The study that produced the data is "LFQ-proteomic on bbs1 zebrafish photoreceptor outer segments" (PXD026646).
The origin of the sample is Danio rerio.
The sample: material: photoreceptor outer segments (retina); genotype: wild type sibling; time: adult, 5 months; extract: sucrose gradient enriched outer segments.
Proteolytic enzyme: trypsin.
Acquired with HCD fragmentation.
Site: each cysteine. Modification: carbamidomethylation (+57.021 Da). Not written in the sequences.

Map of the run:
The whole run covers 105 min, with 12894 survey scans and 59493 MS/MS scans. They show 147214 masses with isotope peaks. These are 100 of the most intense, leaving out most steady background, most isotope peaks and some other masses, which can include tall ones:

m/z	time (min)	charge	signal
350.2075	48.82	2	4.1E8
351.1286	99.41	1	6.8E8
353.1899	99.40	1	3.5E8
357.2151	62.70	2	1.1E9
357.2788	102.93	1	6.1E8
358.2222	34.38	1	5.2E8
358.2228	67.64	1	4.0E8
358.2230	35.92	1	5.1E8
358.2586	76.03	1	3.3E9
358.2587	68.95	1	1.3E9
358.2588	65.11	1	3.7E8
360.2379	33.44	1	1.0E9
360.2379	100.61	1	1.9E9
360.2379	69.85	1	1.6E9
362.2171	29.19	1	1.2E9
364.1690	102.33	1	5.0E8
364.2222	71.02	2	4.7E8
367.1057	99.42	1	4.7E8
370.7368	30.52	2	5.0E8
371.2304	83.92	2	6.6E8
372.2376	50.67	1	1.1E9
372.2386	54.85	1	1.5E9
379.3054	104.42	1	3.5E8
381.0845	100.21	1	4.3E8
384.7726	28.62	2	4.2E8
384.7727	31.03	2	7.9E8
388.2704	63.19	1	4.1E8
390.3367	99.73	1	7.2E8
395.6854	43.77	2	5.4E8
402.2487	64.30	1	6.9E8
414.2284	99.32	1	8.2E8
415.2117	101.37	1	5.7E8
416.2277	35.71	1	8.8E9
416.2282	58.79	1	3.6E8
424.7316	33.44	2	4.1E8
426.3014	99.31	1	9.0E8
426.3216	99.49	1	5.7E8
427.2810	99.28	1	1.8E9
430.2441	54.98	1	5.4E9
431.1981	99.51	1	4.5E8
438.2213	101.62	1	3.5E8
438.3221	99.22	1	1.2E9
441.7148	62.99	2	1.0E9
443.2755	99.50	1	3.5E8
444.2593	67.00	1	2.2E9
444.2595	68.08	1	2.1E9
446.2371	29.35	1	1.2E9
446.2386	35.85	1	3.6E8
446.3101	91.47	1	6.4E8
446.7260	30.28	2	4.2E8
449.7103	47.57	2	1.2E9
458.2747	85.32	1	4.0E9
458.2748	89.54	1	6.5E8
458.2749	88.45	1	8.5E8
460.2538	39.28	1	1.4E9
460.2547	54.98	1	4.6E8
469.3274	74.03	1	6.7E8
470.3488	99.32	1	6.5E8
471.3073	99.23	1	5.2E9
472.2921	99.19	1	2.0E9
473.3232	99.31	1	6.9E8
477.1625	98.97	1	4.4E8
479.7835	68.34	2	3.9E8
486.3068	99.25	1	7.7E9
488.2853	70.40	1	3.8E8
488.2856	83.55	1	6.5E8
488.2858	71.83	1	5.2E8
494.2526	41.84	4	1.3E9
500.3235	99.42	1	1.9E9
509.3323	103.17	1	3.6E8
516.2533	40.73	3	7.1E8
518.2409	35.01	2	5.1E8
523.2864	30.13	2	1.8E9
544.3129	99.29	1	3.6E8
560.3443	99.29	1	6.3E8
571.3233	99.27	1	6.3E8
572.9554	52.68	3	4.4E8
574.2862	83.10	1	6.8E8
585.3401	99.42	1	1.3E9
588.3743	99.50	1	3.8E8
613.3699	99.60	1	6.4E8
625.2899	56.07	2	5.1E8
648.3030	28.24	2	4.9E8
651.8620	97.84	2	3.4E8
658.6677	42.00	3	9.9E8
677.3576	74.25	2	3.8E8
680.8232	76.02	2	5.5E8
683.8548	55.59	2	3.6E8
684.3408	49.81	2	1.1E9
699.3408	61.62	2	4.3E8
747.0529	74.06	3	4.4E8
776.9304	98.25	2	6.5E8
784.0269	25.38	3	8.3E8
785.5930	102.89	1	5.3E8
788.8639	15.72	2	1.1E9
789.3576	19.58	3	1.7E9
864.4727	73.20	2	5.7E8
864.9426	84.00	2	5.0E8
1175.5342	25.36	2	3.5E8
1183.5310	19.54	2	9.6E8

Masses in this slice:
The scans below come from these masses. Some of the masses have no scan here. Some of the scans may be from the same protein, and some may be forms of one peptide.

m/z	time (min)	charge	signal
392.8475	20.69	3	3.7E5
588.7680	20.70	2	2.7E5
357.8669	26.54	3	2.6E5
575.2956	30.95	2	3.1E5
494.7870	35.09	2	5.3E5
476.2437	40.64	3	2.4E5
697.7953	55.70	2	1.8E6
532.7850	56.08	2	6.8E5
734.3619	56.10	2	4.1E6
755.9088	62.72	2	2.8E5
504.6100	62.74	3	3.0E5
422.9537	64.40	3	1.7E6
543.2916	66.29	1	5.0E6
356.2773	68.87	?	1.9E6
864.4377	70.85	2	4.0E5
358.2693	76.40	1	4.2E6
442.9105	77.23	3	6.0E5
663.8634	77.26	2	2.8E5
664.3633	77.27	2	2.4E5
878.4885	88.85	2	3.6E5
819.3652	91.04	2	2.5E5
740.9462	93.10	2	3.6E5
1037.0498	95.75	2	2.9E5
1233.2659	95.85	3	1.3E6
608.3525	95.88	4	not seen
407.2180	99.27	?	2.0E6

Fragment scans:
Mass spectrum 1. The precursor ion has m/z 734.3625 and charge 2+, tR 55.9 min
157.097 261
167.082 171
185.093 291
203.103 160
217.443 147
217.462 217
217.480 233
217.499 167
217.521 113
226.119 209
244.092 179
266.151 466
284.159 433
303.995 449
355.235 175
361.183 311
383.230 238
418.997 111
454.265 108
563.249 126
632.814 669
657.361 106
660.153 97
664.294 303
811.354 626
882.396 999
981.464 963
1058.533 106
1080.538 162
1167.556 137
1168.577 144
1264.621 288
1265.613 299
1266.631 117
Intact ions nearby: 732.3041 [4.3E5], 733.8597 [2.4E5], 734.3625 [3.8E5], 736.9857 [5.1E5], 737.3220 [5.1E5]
Leading candidate: TTPSVVAFTSDGER selected as M+1
Match confidence: 90%
Other candidates: n/a
Assignments: 185.093 = b2-H2O; 203.103 = b2; 266.151 = int PSV-H2O; 284.159 = int PSV; 361.183 = y3; 383.230 = int PSVV; 454.265 = int PSVVA; 563.249 = y5; 632.814 = y12^2; 664.294 = y6; 811.354 = y7; 882.396 = y8; 981.464 = y9; 1080.538 = y10; 1167.556 = y11; 1264.621 = y12

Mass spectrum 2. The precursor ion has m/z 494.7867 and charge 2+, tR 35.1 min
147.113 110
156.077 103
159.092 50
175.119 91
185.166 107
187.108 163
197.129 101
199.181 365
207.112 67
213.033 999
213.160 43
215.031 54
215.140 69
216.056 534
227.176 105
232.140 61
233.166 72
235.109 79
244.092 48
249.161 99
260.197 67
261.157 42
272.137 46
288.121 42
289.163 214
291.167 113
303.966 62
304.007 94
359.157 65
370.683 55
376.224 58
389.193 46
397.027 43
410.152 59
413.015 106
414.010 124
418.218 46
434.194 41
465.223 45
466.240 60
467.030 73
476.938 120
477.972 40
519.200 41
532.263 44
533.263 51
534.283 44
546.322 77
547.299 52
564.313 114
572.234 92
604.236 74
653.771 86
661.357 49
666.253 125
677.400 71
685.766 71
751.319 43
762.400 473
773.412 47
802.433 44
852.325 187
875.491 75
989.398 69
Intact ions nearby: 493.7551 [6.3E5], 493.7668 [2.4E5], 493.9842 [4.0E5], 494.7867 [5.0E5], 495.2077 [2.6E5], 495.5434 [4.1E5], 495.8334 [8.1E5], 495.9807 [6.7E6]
Leading candidate: IITDAAISGK
Match confidence: 99%
Other candidates: n/a
Assignments: 147.113 = y1; 187.108 = y2-NH3; 199.181 = a2; 227.176 = b2; 288.121 = int TDA; 291.167 = y3; 359.157 = int TDAA; 546.322 = y6; 661.357 = y7; 762.400 = y8; 875.491 = y9

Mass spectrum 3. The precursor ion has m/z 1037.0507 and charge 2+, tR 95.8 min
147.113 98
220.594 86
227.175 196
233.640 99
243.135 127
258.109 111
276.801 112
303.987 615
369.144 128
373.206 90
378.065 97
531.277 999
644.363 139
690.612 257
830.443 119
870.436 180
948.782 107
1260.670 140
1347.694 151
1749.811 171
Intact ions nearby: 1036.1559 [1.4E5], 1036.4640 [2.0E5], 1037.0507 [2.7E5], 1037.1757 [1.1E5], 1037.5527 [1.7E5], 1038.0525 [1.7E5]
Leading candidate: LIIEEQSGPYIWIPSAEK
Match confidence: 90%
Other candidates: n/a
Assignments: 147.113 = y1; 227.175 = b2; 243.135 = int IE; 258.109 = int EQ; 531.277 = y5; 644.363 = y6; 830.443 = y7; 1260.670 = y11; 1347.694 = y12

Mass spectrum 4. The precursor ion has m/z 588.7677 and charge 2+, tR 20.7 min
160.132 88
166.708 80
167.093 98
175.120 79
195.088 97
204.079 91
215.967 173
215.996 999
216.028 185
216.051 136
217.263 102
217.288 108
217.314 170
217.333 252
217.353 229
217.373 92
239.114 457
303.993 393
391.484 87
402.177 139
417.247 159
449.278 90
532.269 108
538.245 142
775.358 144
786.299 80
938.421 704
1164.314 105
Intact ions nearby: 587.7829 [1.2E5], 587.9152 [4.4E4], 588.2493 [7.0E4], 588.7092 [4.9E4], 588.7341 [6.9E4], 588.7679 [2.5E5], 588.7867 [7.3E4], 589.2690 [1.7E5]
Leading candidate: THYQDDIER
Match confidence: 99%
Other candidates: n/a
Assignments: 175.120 = y1; 239.114 = b2; 402.177 = b3; 417.247 = y3; 532.269 = y4; 538.245 = y8^2; 775.358 = y6; 938.421 = y7

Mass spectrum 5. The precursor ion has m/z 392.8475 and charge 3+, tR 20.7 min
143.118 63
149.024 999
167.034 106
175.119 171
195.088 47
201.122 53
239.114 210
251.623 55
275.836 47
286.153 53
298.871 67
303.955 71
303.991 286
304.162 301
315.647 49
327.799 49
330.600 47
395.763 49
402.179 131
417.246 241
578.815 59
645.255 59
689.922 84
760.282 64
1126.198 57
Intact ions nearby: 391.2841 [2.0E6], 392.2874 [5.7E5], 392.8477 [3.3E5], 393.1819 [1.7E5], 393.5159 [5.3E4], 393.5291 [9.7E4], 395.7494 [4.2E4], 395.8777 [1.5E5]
The same neutral mass as scan 4, at another charge and at about the same time. The peaks in common include scan 4's b2, b3, y1 and y3.
Leading candidate: THYQDDIER
Match confidence: 99%
Other candidates: n/a
Assignments: 175.119 = y1; 239.114 = b2; 286.153 = y2-H2O; 304.162 = y2; 402.179 = b3; 417.246 = y3; 645.255 = b5; 760.282 = b6

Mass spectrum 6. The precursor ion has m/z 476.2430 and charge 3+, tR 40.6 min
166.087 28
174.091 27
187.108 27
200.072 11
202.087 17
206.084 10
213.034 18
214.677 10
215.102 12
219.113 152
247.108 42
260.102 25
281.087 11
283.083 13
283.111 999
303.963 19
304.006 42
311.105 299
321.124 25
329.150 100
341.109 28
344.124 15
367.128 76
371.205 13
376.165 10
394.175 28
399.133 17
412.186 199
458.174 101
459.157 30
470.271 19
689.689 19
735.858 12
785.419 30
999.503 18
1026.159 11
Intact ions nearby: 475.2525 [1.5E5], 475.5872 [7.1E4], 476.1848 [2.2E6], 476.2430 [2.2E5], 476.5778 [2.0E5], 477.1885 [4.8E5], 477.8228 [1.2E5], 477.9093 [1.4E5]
Leading candidate: VNDVDVSEVVHSK
Match confidence: 90%
Other candidates: n/a
Assignments: 329.150 = b3; 371.205 = y3; 470.271 = y4; 785.419 = y7; 999.503 = y9

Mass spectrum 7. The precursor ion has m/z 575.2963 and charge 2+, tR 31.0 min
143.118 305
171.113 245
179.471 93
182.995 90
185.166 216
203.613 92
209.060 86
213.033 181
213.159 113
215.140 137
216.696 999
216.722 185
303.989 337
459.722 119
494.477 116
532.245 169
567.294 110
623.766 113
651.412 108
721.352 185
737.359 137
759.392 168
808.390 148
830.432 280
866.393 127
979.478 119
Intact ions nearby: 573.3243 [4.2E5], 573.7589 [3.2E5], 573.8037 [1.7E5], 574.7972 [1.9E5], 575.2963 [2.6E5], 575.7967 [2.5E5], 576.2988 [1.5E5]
Leading candidate: AVLEDM(+15.99)TAVGK
Match confidence: 90%
Other candidates: n/a
Assignments: 143.118 = a2; 171.113 = b2; 737.359 = y7; 866.393 = y8; 979.478 = y9

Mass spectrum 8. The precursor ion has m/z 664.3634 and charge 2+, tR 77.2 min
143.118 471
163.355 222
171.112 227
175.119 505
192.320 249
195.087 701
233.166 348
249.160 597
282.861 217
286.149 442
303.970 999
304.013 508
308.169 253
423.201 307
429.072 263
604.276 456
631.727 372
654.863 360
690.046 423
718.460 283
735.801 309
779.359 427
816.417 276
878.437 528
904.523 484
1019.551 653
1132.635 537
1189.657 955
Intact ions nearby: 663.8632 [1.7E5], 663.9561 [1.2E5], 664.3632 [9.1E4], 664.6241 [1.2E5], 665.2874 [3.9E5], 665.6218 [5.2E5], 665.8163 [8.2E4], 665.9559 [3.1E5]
Leading candidate: HGIDGEGIILFR selected as M+1
Match confidence: 99%
Other candidates: n/a
Assignments: 143.118 = int GI-CO; 171.112 = int GI; 175.119 = y1; 195.087 = b2; 308.169 = b3; 423.201 = b4; 718.460 = y6; 904.523 = y8; 1019.551 = y9; 1132.635 = y10; 1189.657 = y11

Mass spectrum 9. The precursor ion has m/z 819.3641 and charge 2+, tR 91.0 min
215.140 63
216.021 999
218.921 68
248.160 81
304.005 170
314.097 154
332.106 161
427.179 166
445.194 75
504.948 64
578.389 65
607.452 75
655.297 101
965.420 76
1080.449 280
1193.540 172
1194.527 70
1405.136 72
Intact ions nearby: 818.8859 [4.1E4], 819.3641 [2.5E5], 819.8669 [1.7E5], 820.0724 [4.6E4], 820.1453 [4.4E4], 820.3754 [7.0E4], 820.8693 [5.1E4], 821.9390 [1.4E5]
Leading candidate: DDTLLDFYYEDTK
Match confidence: 99%
Other candidates: n/a
Assignments: 215.140 = int TL; 248.160 = y2; 314.097 = b3-H2O; 332.106 = b3; 427.179 = b4-H2O; 445.194 = b4; 655.297 = y5; 965.420 = y7; 1080.449 = y8; 1193.540 = y9

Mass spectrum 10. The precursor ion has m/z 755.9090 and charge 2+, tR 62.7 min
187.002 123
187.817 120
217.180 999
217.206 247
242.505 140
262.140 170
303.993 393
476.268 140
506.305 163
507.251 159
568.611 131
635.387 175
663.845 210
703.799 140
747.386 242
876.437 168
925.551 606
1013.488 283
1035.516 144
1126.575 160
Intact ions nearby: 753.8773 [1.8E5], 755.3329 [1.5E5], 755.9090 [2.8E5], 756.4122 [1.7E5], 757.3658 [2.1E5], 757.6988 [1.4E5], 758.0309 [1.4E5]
Leading candidate: LASLLHEGVDTLDK
Match confidence: 99%
Other candidates: n/a
Assignments: 262.140 = y2; 476.268 = y4; 507.251 = y9^2; 635.387 = b6; 663.845 = y12^2; 747.386 = y7; 876.437 = y8; 1013.488 = y9; 1126.575 = y10

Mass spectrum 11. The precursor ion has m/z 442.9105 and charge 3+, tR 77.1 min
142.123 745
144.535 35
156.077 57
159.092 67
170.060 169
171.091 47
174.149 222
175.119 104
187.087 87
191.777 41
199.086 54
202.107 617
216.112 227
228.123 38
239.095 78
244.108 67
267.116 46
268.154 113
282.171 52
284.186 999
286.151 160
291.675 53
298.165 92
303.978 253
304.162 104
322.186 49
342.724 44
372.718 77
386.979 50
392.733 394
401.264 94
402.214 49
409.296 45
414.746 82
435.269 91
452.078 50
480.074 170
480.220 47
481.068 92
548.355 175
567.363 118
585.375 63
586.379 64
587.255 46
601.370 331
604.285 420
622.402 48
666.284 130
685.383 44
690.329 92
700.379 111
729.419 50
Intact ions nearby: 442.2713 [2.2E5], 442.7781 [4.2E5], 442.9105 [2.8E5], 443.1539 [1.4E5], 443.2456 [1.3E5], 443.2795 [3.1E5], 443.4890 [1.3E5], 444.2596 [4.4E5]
Leading candidate: HGIDGEGIILFR
Match confidence: 90%
Other candidates: n/a
Assignments: 175.119 = y1; 322.186 = y2; 435.269 = y3; 480.220 = b5; 548.355 = y4; 666.284 = b7

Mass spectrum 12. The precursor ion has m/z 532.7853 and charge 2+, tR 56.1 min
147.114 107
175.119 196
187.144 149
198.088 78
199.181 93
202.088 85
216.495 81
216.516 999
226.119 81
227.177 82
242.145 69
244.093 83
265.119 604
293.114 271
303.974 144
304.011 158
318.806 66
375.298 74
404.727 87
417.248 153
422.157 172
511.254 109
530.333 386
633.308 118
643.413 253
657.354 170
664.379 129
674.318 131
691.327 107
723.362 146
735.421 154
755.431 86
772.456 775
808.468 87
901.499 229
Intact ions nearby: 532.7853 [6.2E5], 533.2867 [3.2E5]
Leading candidate: YEEIILER
Match confidence: 99%
Other candidates: n/a
Assignments: 175.119 = y1; 199.181 = int II-CO; 227.177 = int II; 265.119 = a2; 293.114 = b2; 417.248 = y3; 422.157 = b3; 530.333 = y4; 643.413 = y5; 755.431 = y6-NH3; 772.456 = y6; 901.499 = y7

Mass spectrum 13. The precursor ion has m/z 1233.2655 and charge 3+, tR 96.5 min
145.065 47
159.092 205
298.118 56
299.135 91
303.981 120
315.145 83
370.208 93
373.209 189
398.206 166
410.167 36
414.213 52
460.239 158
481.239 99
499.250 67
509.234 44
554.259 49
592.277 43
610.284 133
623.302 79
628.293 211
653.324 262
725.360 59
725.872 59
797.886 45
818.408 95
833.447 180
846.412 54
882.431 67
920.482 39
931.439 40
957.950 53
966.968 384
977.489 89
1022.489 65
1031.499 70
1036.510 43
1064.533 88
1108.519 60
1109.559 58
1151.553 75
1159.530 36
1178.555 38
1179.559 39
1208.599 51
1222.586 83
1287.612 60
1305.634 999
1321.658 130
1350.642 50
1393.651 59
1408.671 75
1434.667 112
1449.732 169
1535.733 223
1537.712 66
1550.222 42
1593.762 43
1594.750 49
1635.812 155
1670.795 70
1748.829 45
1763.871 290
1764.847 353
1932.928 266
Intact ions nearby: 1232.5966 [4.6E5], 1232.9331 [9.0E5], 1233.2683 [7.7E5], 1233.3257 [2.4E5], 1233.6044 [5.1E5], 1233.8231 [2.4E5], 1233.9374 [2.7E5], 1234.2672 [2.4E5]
Leading candidate: no peptide assigned

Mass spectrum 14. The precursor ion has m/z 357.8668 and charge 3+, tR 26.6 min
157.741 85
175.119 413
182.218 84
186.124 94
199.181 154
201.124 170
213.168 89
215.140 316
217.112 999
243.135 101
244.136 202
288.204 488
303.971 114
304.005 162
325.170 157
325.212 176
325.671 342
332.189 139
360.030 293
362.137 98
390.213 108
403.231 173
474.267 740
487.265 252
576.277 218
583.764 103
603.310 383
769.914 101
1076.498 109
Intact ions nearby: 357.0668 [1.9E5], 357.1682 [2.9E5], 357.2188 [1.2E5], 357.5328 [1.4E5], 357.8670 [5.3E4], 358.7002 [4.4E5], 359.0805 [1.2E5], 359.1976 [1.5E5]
Leading candidate: RSRSPPSQR selected as M+1
Match confidence: 85%
Other candidates: n/a
Assignments: 175.119 = y1; 244.136 = b2; 332.189 = b6-H2O^2; 390.213 = y3; 487.265 = b4

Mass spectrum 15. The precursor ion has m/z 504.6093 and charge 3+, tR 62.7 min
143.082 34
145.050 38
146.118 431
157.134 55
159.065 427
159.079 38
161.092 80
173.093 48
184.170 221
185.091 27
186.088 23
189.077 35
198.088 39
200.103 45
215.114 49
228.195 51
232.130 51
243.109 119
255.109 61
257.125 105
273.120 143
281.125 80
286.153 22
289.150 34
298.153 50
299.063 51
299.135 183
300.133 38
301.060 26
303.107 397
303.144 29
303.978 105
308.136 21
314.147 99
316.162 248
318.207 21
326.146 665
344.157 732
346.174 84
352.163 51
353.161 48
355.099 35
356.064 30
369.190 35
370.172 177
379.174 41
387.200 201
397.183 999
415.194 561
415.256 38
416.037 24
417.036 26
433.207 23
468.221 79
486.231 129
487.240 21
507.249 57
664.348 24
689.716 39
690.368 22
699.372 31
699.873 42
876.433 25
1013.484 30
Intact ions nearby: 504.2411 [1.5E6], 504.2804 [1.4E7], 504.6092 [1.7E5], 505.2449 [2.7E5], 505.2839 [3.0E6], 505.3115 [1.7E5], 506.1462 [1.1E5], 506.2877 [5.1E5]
Leading candidate: LASLLHEGVDTLDK selected as M+1
Match confidence: 30%
Other candidates: n/a
Assignments: 157.134 = a2; 507.249 = y9^2; 690.368 = y6; 699.372 = y13^2; 699.873 = y13^2 M+1; 876.433 = y8; 1013.484 = y9

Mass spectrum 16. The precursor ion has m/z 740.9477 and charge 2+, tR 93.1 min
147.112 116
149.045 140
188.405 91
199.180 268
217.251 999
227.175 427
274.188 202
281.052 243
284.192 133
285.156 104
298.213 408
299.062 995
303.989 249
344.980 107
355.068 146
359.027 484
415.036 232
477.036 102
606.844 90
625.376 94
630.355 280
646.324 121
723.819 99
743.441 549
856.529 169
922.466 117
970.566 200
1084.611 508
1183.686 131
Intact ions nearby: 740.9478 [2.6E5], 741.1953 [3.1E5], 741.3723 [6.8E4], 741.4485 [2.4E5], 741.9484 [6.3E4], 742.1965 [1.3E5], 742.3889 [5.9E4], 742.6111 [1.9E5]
Leading candidate: LLAVNNIILQDVR
Match confidence: 99%
Other candidates: n/a
Assignments: 199.180 = a2; 227.175 = b2; 274.188 = y2; 285.156 = int AVN; 298.213 = b3; 625.376 = b6; 630.355 = y5; 743.441 = y6; 856.529 = y7; 970.566 = y8; 1084.611 = y9; 1183.686 = y10

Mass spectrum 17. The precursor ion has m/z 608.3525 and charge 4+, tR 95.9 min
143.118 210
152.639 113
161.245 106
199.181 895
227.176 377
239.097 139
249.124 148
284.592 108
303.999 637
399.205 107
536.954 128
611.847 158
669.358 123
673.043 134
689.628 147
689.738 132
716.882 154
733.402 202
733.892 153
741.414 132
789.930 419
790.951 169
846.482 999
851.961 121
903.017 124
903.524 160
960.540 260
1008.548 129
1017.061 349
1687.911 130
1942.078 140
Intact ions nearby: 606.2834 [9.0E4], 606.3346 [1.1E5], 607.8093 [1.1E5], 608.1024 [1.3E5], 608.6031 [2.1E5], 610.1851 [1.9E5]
Leading candidate: LLAVNNIILQDVRHEEAVAALK selected as M+1
Match confidence: 90%
Other candidates: n/a
Assignments: 199.181 = a2; 227.176 = b2; 611.847 = y11^2; 669.358 = y12^2; 733.402 = y13^2; 789.930 = y14^2; 846.482 = y15^2; 903.017 = y16^2; 903.524 = y16^2 M+1; 1008.548 = y18-NH3^2; 1017.061 = y18^2

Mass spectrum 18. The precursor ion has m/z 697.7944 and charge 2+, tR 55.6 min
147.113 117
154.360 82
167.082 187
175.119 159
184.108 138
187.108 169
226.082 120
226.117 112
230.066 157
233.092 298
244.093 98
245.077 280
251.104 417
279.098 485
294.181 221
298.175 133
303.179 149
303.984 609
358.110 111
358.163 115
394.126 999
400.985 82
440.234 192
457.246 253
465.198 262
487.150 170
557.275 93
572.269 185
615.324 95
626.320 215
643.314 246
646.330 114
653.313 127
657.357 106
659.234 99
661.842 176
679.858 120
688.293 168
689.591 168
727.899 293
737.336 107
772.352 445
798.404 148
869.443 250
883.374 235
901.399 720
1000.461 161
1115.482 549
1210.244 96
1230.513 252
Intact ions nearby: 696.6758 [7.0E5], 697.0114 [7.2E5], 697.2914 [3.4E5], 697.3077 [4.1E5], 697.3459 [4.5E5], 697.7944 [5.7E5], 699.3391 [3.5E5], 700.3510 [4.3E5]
Leading candidate: unknown

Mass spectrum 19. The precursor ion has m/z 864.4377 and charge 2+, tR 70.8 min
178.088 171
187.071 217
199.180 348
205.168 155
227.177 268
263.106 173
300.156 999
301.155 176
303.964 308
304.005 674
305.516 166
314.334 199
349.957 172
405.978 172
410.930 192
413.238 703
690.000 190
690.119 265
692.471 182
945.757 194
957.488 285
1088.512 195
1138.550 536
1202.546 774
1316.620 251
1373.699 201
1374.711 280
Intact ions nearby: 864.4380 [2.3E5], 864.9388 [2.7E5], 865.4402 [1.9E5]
Leading candidate: GEILIGGPNVTM(+15.99)GYYK
Match confidence: 90%
Other candidates: n/a
Assignments: 187.071 = b2; 300.156 = b3; 413.238 = b4; 1088.512 = y9; 1138.550 = y11-CH4SO; 1202.546 = y11

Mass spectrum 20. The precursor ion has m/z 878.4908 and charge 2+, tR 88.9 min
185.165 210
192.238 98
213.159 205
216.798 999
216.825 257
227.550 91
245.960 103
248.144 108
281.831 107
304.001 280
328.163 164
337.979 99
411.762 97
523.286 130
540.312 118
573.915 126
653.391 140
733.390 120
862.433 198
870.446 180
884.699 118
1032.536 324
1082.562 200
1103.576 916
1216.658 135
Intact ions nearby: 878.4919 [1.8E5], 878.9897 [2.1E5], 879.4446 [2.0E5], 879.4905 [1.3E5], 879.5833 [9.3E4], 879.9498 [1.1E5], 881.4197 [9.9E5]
Leading candidate: LVVNNIAGIEEVNMIK
Match confidence: 90%
Other candidates: n/a
Assignments: 185.165 = a2; 213.159 = b2; 328.163 = int VNN; 523.286 = b5-NH3; 540.312 = b5; 653.391 = b6; 733.390 = y6; 862.433 = y7; 1032.536 = y9; 1103.576 = y10; 1216.658 = y11

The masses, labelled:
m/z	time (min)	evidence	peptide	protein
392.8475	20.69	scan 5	THYQDDIER	acsl3b
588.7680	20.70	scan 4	THYQDDIER	acsl3b
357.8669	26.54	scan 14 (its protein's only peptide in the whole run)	RSRSPPSQR selected as M+1	znf638 (rests on one peptide)
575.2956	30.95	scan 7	AVLEDM(+15.99)TAVGK	acsl2
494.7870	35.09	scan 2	IITDAAISGK	acsl3b
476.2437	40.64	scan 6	VNDVDVSEVVHSK	dlg3
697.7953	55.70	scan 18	not assigned	-
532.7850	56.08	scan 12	YEEIILER	dlg3
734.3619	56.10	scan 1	TTPSVVAFTSDGER selected as M+1	hspa9
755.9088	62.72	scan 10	LASLLHEGVDTLDK	acsl3b
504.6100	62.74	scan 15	LASLLHEGVDTLDK selected as M+1 (only a guess)	acsl3b, if the peptide is right
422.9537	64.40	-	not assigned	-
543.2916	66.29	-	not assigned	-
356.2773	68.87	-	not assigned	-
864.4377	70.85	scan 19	GEILIGGPNVTM(+15.99)GYYK	acsl3b
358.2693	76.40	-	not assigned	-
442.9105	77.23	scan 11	HGIDGEGIILFR	pdia3
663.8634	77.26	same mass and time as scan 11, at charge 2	HGIDGEGIILFR	pdia3
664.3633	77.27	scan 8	HGIDGEGIILFR selected as M+1	pdia3
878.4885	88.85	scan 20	LVVNNIAGIEEVNMIK	btf3l4
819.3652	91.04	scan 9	DDTLLDFYYEDTK	acsl2
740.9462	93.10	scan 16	LLAVNNIILQDVR	dlg3
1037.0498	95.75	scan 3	LIIEEQSGPYIWIPSAEK	dlg3
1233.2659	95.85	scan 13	not assigned	-
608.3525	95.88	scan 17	LLAVNNIILQDVRHEEAVAALK selected as M+1	dlg3
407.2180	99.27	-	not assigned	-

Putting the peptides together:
- Scans 2, 4, 5, 10 and 19: 4 peptides of long-chain-fatty-acid--CoA ligase (acsl3b, B0S5C4). These scans cover residues 68-81, 517-532, 652-661 and 698-706 of its 711 residues. Scan 15 may belong here too.
- Scans 3, 6, 12, 16 and 17: 5 peptides of Disks large homolog 3 isoform X4 (dlg3, A0A8M9QGS1). These scans cover residues 148-155, 205-217, 297-318 and 914-931 of its 932 residues.
- Scans 7 and 9: 2 peptides of Long-chain-fatty-acid--CoA ligase 6 isoform X1 (acsl2, A0AC58GC87). These scans cover residues 95-107 and 650-660 of its 715 residues.